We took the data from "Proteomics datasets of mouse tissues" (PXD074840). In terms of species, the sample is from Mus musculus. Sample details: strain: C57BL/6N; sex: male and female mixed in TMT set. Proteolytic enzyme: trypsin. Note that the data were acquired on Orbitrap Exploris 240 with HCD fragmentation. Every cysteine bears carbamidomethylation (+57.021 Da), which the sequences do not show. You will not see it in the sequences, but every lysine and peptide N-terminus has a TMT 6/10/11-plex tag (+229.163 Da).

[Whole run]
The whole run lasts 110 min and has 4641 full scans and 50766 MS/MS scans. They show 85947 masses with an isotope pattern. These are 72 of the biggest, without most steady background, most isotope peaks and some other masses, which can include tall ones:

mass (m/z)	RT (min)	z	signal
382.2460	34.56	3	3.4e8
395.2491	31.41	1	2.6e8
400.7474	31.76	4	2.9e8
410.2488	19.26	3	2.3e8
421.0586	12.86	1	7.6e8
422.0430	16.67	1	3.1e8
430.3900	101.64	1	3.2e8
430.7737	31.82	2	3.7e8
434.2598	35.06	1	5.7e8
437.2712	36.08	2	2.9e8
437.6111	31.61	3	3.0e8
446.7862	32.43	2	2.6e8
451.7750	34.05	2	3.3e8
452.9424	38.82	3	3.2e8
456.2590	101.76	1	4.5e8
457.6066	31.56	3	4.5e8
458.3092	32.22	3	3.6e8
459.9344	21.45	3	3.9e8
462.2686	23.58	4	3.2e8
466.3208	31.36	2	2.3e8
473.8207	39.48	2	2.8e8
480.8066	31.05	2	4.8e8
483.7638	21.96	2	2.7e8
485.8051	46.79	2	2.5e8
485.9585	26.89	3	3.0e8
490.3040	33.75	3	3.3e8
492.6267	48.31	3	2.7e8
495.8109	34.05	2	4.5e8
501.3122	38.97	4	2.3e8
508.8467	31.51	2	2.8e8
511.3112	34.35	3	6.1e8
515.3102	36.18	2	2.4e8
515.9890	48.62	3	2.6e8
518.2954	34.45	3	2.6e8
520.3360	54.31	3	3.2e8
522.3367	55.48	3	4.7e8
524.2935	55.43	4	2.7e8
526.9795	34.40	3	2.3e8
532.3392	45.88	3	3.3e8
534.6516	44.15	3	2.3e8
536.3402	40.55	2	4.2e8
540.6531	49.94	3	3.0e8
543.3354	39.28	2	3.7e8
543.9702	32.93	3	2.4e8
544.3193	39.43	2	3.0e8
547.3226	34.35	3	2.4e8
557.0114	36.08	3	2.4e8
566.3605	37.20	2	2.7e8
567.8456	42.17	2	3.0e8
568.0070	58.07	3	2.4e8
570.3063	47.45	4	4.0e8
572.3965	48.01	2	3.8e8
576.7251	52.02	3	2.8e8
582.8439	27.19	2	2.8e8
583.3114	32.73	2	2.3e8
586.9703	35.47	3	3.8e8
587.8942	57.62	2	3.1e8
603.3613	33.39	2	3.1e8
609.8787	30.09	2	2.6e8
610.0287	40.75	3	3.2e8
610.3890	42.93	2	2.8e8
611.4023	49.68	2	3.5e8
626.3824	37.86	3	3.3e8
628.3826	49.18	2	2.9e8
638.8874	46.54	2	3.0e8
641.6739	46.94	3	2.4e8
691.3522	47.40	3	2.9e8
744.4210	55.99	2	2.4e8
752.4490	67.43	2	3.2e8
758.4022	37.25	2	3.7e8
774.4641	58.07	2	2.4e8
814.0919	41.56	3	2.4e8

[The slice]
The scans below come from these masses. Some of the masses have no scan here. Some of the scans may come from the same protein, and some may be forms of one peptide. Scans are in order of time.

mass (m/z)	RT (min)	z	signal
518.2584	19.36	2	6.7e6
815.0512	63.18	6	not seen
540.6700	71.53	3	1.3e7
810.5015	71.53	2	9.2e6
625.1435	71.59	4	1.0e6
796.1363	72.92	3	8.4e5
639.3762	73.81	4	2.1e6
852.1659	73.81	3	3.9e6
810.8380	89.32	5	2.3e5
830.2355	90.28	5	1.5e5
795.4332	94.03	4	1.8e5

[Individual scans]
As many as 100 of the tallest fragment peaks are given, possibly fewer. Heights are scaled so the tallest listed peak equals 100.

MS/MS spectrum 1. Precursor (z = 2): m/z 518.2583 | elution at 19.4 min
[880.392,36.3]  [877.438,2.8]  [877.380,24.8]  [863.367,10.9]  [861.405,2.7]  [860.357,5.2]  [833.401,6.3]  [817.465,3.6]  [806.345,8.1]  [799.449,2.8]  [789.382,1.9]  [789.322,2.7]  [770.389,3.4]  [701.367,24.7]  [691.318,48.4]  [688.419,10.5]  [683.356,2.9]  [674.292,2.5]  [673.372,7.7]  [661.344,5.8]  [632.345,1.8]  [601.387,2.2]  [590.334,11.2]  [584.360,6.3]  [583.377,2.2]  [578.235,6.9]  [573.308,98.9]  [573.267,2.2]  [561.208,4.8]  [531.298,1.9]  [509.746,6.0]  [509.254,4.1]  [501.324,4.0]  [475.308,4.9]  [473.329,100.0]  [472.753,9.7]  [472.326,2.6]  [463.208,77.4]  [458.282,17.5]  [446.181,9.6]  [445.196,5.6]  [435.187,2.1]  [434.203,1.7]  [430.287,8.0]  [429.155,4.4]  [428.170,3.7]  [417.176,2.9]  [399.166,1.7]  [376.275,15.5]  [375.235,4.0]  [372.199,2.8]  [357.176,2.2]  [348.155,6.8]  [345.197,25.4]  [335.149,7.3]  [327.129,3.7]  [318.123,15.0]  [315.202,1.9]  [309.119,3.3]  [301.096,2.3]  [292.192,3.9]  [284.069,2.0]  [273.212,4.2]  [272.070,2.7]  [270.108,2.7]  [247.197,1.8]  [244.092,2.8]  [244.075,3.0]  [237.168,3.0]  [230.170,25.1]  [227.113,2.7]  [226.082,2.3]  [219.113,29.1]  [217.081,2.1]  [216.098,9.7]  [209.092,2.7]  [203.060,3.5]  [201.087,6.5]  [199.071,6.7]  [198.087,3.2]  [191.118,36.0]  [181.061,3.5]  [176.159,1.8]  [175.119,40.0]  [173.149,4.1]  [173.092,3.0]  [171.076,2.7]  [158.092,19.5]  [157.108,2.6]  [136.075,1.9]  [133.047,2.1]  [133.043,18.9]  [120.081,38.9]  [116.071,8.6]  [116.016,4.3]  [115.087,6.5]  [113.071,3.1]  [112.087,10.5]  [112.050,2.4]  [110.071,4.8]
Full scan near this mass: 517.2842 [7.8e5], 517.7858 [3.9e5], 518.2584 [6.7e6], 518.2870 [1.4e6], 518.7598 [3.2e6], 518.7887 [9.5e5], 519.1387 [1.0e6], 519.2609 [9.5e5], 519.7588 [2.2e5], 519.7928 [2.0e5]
Rank 1: DIDGACR (fair, 70%)
Annotation: imm. R-NH3 (112.087), imm. C(cam) (133.043), y1-H2O (157.108), y1-NH3 (158.092), y1 (175.119), intact tag (230.170), internal-DGA (244.092), y2-NH3 (318.123), y2 (335.149), b1 (345.197), internal-IDGA (357.176), a2 (430.287), y4-H2O (445.196), y4-NH3 (446.181), b2 (458.282), y4 (463.208), prec-H2O++ (509.254), prec-NH3++ (509.746), y5-NH3 (561.208), b3 (573.308), y5 (578.235), a5 (673.372), y6-NH3 (674.292), b5-H2O (683.356), y6 (691.318), b5 (701.367), a6 (833.401), b6 (861.405)

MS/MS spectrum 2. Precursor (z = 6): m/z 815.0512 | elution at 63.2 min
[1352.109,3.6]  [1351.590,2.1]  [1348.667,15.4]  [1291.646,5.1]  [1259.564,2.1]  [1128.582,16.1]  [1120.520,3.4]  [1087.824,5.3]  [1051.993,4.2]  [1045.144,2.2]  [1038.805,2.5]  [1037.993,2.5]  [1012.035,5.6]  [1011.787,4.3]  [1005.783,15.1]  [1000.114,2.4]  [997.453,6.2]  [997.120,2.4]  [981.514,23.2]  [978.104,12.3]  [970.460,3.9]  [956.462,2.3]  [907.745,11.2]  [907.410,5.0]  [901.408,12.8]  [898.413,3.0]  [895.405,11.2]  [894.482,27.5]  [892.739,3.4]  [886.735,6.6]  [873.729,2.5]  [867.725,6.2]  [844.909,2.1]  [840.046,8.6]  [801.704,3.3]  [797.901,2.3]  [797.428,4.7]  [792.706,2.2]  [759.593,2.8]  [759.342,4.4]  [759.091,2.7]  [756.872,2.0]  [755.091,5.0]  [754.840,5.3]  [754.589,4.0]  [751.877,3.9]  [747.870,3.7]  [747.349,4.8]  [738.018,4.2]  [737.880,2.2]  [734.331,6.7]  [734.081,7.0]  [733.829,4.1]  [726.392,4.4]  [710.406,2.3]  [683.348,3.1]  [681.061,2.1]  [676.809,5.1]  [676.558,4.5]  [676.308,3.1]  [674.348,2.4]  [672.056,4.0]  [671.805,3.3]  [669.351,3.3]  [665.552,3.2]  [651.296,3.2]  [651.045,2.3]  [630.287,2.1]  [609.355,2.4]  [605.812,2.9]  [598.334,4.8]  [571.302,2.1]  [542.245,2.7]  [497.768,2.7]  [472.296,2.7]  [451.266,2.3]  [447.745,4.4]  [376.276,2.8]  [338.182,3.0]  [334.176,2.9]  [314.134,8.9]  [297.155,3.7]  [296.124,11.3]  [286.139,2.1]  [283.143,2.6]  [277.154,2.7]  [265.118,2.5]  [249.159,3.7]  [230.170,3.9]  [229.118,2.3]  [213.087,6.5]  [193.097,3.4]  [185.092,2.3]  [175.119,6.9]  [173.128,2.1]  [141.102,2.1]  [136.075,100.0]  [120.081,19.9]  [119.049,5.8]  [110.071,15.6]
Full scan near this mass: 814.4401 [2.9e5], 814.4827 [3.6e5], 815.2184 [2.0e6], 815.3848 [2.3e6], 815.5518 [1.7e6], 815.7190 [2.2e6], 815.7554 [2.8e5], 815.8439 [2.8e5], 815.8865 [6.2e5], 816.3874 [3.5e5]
Rank 1: LEHTHFFSHHGEGGHYHYDTTPDTVEYLGYFSPAQFLYR (firm, 99%)
Annotation: imm. H (110.071), imm. F (120.081), imm. Y (136.075), y1 (175.119), internal-SP (185.092), internal-PD (213.087), internal-VE (229.118), intact tag (230.170), internal-YL-CO (249.159), internal-YL (277.154), internal-TPD-H2O (296.124), internal-PAQ (297.155), internal-TPD (314.134), internal-YLG (334.176), y2 (338.182), y7++ (447.745), y3 (451.266), b2 (472.296), b6++ (497.768), internal-PDTVE (542.245), b7++ (571.302), y4 (598.334), b8-H2O++ (605.812), b3 (609.355), b9-H2O++ (674.348), b9++ (683.348), b4 (710.406), y5 (726.392), b17+++ (747.349), b10++ (751.877), y6 (797.428), b18+++ (801.704), b19+++ (840.046), b12++ (844.909), b20+++ (873.729), y7 (894.482), b21+++ (907.410), b21+++ isotope (907.745), b15++ (970.460), b23+++ (978.104), y8 (981.514), b24+++ (1011.787), b16++ (1051.993), b26+++ (1087.824), b17++ (1120.520), y9 (1128.582), b19++ (1259.564), y10 (1291.646), y11 (1348.667)

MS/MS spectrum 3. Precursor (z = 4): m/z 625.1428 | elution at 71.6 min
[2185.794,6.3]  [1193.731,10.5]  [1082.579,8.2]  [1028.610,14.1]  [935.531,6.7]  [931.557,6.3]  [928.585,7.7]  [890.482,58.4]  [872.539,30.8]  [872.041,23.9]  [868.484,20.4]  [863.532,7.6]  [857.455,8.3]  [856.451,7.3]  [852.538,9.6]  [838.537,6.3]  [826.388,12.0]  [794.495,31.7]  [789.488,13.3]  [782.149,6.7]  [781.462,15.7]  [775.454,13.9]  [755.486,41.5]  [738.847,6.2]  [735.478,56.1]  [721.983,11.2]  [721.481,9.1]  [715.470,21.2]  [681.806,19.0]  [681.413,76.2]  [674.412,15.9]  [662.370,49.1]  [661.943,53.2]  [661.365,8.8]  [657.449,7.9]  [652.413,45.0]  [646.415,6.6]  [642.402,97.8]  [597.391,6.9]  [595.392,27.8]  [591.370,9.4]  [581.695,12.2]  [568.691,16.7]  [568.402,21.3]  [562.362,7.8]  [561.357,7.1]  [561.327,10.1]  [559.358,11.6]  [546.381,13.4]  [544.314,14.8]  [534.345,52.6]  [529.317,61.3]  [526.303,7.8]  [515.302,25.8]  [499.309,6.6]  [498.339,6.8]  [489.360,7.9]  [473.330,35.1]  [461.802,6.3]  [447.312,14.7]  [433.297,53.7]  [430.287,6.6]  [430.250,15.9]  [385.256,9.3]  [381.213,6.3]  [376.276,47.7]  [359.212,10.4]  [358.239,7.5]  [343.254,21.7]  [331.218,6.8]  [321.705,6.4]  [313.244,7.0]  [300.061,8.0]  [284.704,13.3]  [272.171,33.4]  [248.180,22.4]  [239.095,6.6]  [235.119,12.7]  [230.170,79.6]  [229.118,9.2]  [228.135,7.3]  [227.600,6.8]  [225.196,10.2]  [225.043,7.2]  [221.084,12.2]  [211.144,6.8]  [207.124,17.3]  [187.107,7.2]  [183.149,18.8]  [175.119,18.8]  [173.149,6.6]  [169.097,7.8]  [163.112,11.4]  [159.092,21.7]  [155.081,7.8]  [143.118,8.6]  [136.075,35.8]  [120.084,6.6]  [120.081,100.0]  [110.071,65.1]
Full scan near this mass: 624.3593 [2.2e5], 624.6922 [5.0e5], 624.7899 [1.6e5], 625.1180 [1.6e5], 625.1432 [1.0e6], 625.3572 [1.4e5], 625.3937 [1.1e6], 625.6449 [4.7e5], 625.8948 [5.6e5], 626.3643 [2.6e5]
Rank 1: EAVILPIKFPHLFTGK (firm, 99%)
Annotation: imm. H (110.071), imm. F (120.081), internal-LP-CO (183.149), internal-PH-CO (207.124), internal-LP (211.144), intact tag (230.170), internal-PH (235.119), a1 (331.218), b1 (359.212), y1 (376.276), b2 (430.250), y2 (433.297), b3 (529.317), y3 (534.345), internal-PIK (568.402), b11+++ (568.691), y11+++ (581.695), b4 (642.402), b8++ (661.943), y4 (681.413), internal-PIKF (715.470), b9++ (735.478), b5 (755.486), y5 (794.495), b6 (852.538), y11-NH3++ (863.532), y11++ (872.041), y11++ isotope (872.539), y12++ (928.585), y6 (931.557), y7 (1028.610)

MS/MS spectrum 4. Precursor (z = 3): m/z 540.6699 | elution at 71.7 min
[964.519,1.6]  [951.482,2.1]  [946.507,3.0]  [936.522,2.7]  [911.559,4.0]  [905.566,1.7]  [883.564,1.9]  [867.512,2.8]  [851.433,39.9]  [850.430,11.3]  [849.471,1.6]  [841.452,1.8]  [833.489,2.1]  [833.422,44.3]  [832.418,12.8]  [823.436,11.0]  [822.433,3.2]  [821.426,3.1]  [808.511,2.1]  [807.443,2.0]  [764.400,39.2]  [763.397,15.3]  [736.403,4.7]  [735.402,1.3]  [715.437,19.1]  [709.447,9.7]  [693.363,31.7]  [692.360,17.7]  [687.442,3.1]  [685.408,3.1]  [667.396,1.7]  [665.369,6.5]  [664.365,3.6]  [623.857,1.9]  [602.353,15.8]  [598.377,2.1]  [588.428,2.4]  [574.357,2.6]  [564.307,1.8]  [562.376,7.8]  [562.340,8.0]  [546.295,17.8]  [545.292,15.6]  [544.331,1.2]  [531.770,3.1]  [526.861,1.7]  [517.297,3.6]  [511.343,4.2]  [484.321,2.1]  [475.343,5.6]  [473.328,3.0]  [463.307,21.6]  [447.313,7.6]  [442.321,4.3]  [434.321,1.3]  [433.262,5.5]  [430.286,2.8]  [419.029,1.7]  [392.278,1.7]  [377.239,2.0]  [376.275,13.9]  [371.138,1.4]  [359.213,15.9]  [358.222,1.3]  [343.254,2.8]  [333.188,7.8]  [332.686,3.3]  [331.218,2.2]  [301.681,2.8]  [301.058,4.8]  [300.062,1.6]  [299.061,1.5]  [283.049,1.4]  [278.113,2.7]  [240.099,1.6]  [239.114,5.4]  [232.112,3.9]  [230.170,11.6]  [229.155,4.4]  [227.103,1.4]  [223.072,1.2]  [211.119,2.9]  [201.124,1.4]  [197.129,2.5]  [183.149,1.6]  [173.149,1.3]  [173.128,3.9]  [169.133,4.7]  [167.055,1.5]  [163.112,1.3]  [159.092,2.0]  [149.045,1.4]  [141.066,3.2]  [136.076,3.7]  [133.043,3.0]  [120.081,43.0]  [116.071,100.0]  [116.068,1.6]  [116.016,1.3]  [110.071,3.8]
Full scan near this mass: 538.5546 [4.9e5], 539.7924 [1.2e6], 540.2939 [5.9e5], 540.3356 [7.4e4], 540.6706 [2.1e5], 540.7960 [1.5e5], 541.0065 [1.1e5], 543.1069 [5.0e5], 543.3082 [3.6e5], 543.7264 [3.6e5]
Rank 1: LVCLPVFVSK (firm, 99%)
Annotation: imm. F (120.081), imm. C(cam) (133.043), intact tag (230.170), b1 (343.254), y1 (376.275), b2 (442.321), y2 (463.307), y3 (562.376), a3 (574.357), b3 (602.353), a4 (687.442), y4 (709.447), b4 (715.437), y5 (808.511), a6 (883.564), y6 (905.566), b6 (911.559)

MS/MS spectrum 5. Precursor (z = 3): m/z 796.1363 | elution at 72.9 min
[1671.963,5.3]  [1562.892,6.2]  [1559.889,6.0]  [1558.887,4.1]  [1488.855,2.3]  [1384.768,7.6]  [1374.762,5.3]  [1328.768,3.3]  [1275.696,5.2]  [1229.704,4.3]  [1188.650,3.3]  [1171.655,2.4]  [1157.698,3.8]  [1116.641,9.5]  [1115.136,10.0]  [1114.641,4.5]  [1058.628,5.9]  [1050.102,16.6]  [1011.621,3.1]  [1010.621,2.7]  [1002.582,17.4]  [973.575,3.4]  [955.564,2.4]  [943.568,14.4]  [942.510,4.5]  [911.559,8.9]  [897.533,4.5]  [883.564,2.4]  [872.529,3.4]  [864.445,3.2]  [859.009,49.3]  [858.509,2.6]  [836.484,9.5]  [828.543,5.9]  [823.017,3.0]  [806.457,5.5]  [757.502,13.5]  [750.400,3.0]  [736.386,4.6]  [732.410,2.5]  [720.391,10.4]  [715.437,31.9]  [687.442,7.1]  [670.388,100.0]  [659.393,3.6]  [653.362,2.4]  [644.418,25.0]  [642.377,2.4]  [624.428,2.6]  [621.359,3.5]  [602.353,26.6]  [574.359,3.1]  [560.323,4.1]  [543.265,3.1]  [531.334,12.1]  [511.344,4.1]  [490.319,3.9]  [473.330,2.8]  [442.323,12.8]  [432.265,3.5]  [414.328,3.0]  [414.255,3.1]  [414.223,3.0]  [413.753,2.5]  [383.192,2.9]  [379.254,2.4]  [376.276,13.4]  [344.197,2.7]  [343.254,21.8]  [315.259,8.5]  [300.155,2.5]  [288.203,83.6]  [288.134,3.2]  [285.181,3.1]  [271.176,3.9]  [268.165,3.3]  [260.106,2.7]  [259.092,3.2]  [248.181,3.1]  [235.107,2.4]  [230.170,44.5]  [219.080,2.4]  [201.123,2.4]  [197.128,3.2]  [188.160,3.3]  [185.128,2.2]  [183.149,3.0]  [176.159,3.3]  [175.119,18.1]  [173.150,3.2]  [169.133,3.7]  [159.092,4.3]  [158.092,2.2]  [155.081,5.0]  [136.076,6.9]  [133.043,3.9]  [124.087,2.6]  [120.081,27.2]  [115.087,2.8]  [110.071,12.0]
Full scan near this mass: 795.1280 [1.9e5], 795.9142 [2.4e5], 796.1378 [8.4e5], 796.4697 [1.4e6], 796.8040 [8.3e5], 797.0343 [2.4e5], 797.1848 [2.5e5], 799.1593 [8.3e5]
Relative to scan 4, the neutral mass is about 766.40 Da heavier. The peaks in common include that scan's b1, b2, b3, b4 and b6. Shifted by that mass: scan 4's y2 to 1229.704 (y9 here), y3 to 1328.768 (y10 here), y6 to 1671.963 (y13 here).
Rank 1: LVCLPVFVSKDPGLDLR (firm, 99%)
Annotation: imm. F (120.081), imm. C(cam) (133.043), internal-PG (155.081), y1-NH3 (158.092), internal-PV-CO (169.133), y1 (175.119), internal-PV (197.128), intact tag (230.170), internal-VC (260.106), internal-PGL (268.165), y2-NH3 (271.176), y2 (288.203), a1 (315.259), b1 (343.254), internal-PVF (344.197), internal-DPGL (383.192), a2 (414.328), b2 (442.323), internal-SKD (560.323), a3 (574.359), b3 (602.353), y6-NH3 (653.362), internal-VSKD (659.393), y6 (670.388), a4 (687.442), b4 (715.437), y13++ (836.484), b11++ (859.009), a6 (883.564), b6 (911.559), b15++ (1050.102), b7 (1058.628), b8 (1157.698), y9 (1229.704), y10 (1328.768), y13 (1671.963)

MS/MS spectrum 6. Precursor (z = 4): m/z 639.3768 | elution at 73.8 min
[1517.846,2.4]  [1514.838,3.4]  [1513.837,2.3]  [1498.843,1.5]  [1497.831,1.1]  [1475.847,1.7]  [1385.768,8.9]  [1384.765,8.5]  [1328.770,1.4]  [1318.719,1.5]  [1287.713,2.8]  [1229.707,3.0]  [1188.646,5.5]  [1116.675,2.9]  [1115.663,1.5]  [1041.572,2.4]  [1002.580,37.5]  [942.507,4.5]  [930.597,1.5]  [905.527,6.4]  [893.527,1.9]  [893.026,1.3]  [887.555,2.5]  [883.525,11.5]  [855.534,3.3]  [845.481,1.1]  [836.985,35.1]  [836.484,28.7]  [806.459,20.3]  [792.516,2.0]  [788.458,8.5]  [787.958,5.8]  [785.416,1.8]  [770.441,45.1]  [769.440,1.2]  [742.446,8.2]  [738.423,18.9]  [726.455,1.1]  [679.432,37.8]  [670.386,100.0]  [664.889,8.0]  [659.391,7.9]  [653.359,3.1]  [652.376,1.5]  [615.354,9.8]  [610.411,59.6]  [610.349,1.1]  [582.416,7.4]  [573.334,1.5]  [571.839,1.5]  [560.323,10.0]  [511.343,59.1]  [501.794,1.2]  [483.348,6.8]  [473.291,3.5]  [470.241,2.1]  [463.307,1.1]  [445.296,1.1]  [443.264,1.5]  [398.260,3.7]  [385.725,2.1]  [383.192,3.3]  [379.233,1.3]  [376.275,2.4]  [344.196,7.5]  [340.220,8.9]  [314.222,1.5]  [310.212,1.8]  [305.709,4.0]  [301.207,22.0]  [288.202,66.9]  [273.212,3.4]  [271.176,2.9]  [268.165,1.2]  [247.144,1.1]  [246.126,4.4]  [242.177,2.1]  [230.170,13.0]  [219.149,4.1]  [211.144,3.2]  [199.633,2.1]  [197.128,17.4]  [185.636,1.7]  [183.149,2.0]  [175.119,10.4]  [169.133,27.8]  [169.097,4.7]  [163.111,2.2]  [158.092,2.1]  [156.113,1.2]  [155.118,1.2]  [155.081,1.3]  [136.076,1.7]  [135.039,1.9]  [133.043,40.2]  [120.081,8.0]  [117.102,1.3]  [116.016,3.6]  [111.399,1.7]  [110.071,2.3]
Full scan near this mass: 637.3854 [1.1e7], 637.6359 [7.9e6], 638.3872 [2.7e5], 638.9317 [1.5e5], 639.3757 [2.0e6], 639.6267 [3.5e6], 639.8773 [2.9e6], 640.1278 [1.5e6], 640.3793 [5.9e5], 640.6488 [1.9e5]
Compared with scan 5, the neutral mass is about 168.09 Da heavier. Shared peaks include that scan's y1, y2, y6, y9, y10 and y13++. Shifted by that mass: that scan's b1 to 511.343 (b3 here), b2 to 610.411 (b4 here), b3 to 770.441 (b5 here), b4 to 883.525 (b6 here).
Rank 1: APLVCLPVFVSKDPGLDLR (firm, 99%)
Annotation: imm. F (120.081), imm. C(cam) (133.043), internal-PG (155.081), y1-NH3 (158.092), internal-PV-CO (169.133), y1 (175.119), internal-PL-CO (183.149), internal-PV (197.128), internal-PL (211.144), internal-VF-CO (219.149), intact tag (230.170), internal-VF (247.144), internal-PGL (268.165), y2-NH3 (271.176), a1 (273.212), y2 (288.202), b1 (301.207), internal-PLV (310.212), internal-PVF (344.196), internal-DPGL (383.192), b2 (398.260), internal-PVFV (443.264), internal-SK (445.296), internal-PLVC (470.241), internal-KD (473.291), a3 (483.348), b3 (511.343), internal-SKD (560.323), y8++ (571.839), y5 (573.334), a4 (582.416), b4 (610.411), y9++ (615.354), y6-H2O (652.376), y6-NH3 (653.359), internal-VSKD (659.391), y10++ (664.889), y6 (670.386), y11++ (738.423), a5 (742.446), b5 (770.441), y7 (785.416), y12++ (787.958), y12++ isotope (788.458), y13++ (836.484), y13++ isotope (836.985), a6 (855.534), b6 (883.525), internal-PVFVSK (887.555), y14++ (893.026), y14++ isotope (893.527), y9 (1229.707), y10 (1328.770), y11 (1475.847)

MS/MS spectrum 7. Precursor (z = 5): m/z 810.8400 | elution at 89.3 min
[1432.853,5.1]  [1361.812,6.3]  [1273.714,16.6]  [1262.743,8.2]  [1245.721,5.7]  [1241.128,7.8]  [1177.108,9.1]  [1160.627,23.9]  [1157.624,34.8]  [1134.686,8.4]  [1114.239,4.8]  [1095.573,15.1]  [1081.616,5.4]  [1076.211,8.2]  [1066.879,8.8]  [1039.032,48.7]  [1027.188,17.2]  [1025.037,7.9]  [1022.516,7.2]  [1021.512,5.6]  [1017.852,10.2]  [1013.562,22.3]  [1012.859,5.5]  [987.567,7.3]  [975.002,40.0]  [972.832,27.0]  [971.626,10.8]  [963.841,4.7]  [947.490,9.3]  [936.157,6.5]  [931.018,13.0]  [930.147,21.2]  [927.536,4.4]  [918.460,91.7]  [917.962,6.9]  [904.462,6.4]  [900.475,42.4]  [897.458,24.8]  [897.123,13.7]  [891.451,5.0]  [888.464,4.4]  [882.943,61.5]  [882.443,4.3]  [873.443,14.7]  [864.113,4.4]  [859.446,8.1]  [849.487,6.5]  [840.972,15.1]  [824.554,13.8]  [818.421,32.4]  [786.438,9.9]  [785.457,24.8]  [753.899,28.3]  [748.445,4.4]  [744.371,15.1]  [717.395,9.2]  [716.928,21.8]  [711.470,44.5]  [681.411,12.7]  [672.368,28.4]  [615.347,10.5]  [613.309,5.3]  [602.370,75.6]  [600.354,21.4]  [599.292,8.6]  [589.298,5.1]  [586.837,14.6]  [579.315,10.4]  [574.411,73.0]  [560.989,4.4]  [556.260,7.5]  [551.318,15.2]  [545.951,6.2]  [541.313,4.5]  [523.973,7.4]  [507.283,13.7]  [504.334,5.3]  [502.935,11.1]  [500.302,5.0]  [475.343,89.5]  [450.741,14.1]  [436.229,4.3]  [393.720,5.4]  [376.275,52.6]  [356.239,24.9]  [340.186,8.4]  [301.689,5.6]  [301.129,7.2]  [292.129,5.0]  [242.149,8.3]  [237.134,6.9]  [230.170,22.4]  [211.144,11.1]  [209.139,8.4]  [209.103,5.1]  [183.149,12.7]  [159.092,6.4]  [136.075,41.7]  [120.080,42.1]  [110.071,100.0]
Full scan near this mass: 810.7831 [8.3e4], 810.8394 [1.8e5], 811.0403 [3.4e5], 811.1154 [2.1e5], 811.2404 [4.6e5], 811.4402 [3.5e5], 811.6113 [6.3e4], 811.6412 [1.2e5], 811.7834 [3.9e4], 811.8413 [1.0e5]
Rank 1: AAQEDKAGNYEEALQLYQHAVQYFLHVVK (firm, 99%)
Annotation: imm. H (110.071), imm. F (120.080), imm. Y (136.075), internal-HA (209.103), internal-HV-CO (209.139), intact tag (230.170), internal-HV (237.134), internal-LQ (242.149), internal-YQ (292.129), y4++ (356.239), y1 (376.275), internal-QHAV (436.229), y2 (475.343), b3 (500.302), y11+++ (523.973), b6++ (551.318), y3 (574.411), b7++ (586.837), b8++ (615.347), b9++ (672.368), y9++ (681.411), y4 (711.470), y10++ (716.928), b5 (744.371), b10++ (753.899), y11++ (785.457), b11++ (818.421), y5 (824.554), y12-NH3++ (840.972), y12++ (849.487), b19+++ (873.443), b12++ (882.943), b20+++ (897.123), b20+++ isotope (897.458), b13++ (918.460), b21+++ (930.147), y13++ (931.018), y6 (971.626), b22+++ (972.832), b14++ (975.002), y14++ (987.567), b23+++ (1027.188), b15++ (1039.032), b24+++ (1076.211), b16++ (1095.573), y7 (1134.686), b17++ (1177.108), b18++ (1241.128), y8-NH3 (1245.721), y8 (1262.743), y9 (1361.812), y10 (1432.853)
Likely also present: AEGLWNLFLPLETDPEK, 3+, precursor 810.78. Ions: b4 (600.354), y3 (602.370), y4 (717.395), b5 (786.438), b6 (900.475), y6 (947.490), b7 (1013.562), y8 (1157.624), b8 (1160.627), b9 (1273.714)

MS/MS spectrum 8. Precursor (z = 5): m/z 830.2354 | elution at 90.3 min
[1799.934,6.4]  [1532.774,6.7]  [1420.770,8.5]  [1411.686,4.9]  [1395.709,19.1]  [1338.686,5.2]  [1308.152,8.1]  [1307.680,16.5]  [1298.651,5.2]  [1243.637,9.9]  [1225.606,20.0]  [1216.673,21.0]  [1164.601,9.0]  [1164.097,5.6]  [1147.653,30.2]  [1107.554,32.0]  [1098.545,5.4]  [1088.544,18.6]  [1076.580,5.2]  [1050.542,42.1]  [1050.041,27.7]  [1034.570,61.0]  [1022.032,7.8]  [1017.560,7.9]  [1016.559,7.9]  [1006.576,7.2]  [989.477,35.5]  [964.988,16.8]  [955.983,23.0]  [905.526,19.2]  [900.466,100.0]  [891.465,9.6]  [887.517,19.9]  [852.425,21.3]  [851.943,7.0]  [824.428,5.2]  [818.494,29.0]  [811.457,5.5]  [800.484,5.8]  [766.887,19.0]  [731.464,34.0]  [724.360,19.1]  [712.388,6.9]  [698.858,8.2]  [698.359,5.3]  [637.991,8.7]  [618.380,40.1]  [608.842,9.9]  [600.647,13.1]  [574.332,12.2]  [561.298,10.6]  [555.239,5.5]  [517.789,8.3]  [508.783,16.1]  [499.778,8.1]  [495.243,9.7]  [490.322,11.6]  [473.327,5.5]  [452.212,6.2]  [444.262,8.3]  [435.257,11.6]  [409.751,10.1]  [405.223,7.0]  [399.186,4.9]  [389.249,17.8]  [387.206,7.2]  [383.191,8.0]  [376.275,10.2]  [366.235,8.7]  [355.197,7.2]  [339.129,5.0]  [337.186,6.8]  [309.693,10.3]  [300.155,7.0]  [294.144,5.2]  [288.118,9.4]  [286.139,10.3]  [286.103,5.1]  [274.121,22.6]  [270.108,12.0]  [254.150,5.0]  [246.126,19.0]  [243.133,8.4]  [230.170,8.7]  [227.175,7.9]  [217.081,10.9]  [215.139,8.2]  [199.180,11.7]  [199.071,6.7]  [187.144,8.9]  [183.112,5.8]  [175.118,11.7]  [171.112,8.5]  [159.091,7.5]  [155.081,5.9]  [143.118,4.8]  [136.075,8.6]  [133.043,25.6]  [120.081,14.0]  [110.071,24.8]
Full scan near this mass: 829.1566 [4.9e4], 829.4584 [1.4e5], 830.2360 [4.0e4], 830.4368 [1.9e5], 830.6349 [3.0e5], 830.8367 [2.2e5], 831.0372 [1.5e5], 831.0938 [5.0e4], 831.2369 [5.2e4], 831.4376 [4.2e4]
Rank 1: FLQLSSELCLIEGTIDGLEPGLHGLHVHQYGDLTR (firm, 99%)
Annotation: imm. H (110.071), imm. F (120.081), imm. C(cam) (133.043), imm. Y (136.075), internal-GL-CO (143.118), internal-PG (155.081), internal-GL (171.112), y1 (175.118), internal-TI-CO (187.144), internal-SE-H2O (199.071), internal-LI-CO (199.180), internal-TI (215.139), internal-SE (217.081), internal-LI (227.175), intact tag (230.170), internal-EL (243.133), internal-LC-CO (246.126), internal-EGT-H2O (270.108), internal-LC (274.121), internal-IDG (286.139), internal-EGT (288.118), internal-IEG (300.155), internal-LCL (387.206), y3 (389.249), internal-PGLH (405.223), b2 (490.322), y8++ (495.243), y5 (561.298), y16+++ (600.647), b3 (618.380), y12++ (698.359), y12++ isotope (698.858), y6 (724.360), b4 (731.464), y13++ (766.887), b5-H2O (800.484), b5 (818.494), y15++ (851.943), y7 (852.425), b6-H2O (887.517), y16-H2O++ (891.465), y16++ (900.466), b6 (905.526), y17-H2O++ (955.983), y17++ (964.988), y8 (989.477), a7 (1006.576), b7-H2O (1016.559), b7-H2O isotope (1017.560), b7 (1034.570), y19++ (1050.041), y19++ isotope (1050.542), y9 (1088.544), y20-H2O++ (1098.545), y20++ (1107.554), b8 (1147.653), y21++ (1164.097), y21++ isotope (1164.601), y10 (1225.606), y24-H2O++ (1298.651), b9 (1307.680), y11 (1338.686), y12 (1395.709), b10 (1420.770), y13 (1532.774), y16 (1799.934)

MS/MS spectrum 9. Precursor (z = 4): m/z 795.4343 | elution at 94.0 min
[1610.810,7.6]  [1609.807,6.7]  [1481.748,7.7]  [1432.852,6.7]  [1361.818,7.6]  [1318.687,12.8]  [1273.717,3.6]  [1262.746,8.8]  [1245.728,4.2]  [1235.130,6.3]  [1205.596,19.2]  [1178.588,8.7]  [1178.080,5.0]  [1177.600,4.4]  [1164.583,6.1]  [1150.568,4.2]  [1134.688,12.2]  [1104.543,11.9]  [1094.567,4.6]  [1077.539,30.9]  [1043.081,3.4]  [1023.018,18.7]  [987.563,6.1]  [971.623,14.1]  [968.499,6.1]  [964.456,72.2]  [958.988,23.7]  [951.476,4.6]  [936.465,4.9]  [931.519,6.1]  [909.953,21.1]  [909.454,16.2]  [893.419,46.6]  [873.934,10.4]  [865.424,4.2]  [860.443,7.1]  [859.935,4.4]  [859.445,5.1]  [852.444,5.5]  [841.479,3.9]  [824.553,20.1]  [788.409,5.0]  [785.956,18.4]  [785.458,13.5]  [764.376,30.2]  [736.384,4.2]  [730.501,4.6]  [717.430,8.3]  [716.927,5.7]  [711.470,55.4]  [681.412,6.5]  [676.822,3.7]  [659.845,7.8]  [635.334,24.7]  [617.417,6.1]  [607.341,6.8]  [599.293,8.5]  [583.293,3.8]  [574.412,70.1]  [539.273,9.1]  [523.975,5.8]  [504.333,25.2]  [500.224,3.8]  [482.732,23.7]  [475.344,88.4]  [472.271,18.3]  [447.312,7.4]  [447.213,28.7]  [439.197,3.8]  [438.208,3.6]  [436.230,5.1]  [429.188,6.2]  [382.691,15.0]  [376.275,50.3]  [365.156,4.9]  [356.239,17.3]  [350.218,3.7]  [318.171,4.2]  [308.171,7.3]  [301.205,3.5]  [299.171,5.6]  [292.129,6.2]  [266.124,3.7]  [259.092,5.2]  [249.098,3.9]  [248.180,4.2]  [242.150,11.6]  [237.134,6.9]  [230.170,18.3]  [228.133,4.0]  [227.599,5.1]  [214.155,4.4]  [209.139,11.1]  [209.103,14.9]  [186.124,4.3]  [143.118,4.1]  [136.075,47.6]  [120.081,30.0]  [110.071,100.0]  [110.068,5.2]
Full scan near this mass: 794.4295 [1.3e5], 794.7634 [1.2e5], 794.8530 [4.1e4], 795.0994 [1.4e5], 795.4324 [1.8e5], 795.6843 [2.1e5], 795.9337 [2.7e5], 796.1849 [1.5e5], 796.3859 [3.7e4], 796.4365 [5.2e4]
Compared with scan 7, this peptide measures about 871.46 Da lighter. Shared peaks include scan 7's y8, y9, y9++, y10, y10++, y11++, y11+++ and y14++.
Rank 1: AGNYEEALQLYQHAVQYFLHVVK (firm, 99%)
Annotation: imm. H (110.071), imm. F (120.081), imm. Y (136.075), internal-HA (209.103), internal-HV-CO (209.139), internal-LQ-CO (214.155), internal-VQ (228.133), intact tag (230.170), internal-HV (237.134), internal-LQ (242.150), internal-EE (259.092), internal-QH (266.124), internal-YQ (292.129), internal-AVQ (299.171), b1 (301.205), internal-HAV (308.171), internal-LHV (350.218), y4++ (356.239), y1 (376.275), internal-YQH (429.188), internal-QHAV (436.230), internal-QYF (439.197), b3 (472.271), y2 (475.344), internal-YQHA (500.224), y11+++ (523.975), y3 (574.412), a4 (607.341), b4 (635.334), y9++ (681.412), y4 (711.470), y10++ (716.927), y10++ isotope (717.430), a5 (736.384), b5 (764.376), y11++ (785.458), y11++ isotope (785.956), y5 (824.553), b13-NH3++ (865.424), b13++ (873.934), b6 (893.419), b14++ (909.454), b14++ isotope (909.953), a7 (936.465), b15++ (958.988), b7 (964.456), y6 (971.623), y14++ (987.563), b16++ (1023.018), y15-NH3++ (1043.081), b8 (1077.539), b17++ (1104.543), y7 (1134.688), a9 (1177.600), b18++ (1178.080), b18++ isotope (1178.588), b9 (1205.596), y8-NH3 (1245.728), y8 (1262.746), b10 (1318.687), y9 (1361.818), y10 (1432.852), b11 (1481.748), b12 (1609.807), b12 isotope (1610.810)

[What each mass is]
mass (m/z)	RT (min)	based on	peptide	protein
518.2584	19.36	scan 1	DIDGACR (uncertain)	-
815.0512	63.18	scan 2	LEHTHFFSHHGEGGHYHYDTTPDTVEYLGYFSPAQFLYR	Ester hydrolase C11orf54 homolog (Q91V76)
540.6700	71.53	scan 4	LVCLPVFVSK	Ester hydrolase C11orf54 homolog (Q91V76)
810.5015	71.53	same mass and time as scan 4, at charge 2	LVCLPVFVSK	Ester hydrolase C11orf54 homolog (Q91V76)
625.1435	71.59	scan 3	EAVILPIKFPHLFTGK	Vps4b (or a close relative)
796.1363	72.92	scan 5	LVCLPVFVSKDPGLDLR	Ester hydrolase C11orf54 homolog (Q91V76)
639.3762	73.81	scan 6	APLVCLPVFVSKDPGLDLR	Ester hydrolase C11orf54 homolog (Q91V76)
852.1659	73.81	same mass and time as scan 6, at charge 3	APLVCLPVFVSKDPGLDLR	Ester hydrolase C11orf54 homolog (Q91V76)
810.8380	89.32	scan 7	AAQEDKAGNYEEALQLYQHAVQYFLHVVK	Vps4b
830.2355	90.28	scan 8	FLQLSSELCLIEGTIDGLEPGLHGLHVHQYGDLTR	Ccs
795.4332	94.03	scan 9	AGNYEEALQLYQHAVQYFLHVVK	Vps4b

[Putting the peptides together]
- Scans 2, 4, 5 and 6: 4 peptides of Ester hydrolase C11orf54 homolog (Q91V76). These scans cover residues 245-302 of its 315 residues.
- Scans 3, 7 and 9: 3 peptides of Vacuolar protein sorting-associated protein 4B (Vps4b, P46467). These scans cover residues 18-46 and 148-163 of its 444 residues. 1 of the peptides could also come from a close relative.